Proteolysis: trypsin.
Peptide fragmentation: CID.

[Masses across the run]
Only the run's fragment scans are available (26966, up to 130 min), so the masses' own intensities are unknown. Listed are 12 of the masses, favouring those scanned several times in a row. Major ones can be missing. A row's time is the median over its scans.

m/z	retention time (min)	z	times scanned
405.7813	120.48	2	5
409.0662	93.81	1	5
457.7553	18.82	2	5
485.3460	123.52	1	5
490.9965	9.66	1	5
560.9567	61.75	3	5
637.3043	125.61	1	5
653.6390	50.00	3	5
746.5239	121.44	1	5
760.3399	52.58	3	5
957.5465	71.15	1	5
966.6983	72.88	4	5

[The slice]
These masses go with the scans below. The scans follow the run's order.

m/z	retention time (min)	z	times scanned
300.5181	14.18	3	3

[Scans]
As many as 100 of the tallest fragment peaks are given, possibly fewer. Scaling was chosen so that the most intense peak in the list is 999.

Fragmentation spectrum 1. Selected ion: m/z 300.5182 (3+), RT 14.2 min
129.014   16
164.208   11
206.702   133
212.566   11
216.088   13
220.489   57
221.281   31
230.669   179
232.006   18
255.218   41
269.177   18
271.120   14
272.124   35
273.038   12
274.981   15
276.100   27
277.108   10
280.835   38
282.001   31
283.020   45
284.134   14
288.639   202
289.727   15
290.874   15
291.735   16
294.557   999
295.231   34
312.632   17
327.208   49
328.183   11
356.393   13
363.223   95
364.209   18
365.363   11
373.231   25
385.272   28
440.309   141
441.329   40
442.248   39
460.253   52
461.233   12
Proposed sequence: AVRIVADR [90%]
Assigned peaks: 460.25 [y4], 327.21 [b3], 440.31 [b4], 363.22 [b7^2], 442.25 [y4-H2O]

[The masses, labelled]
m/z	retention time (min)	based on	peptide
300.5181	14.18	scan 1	AVRIVADR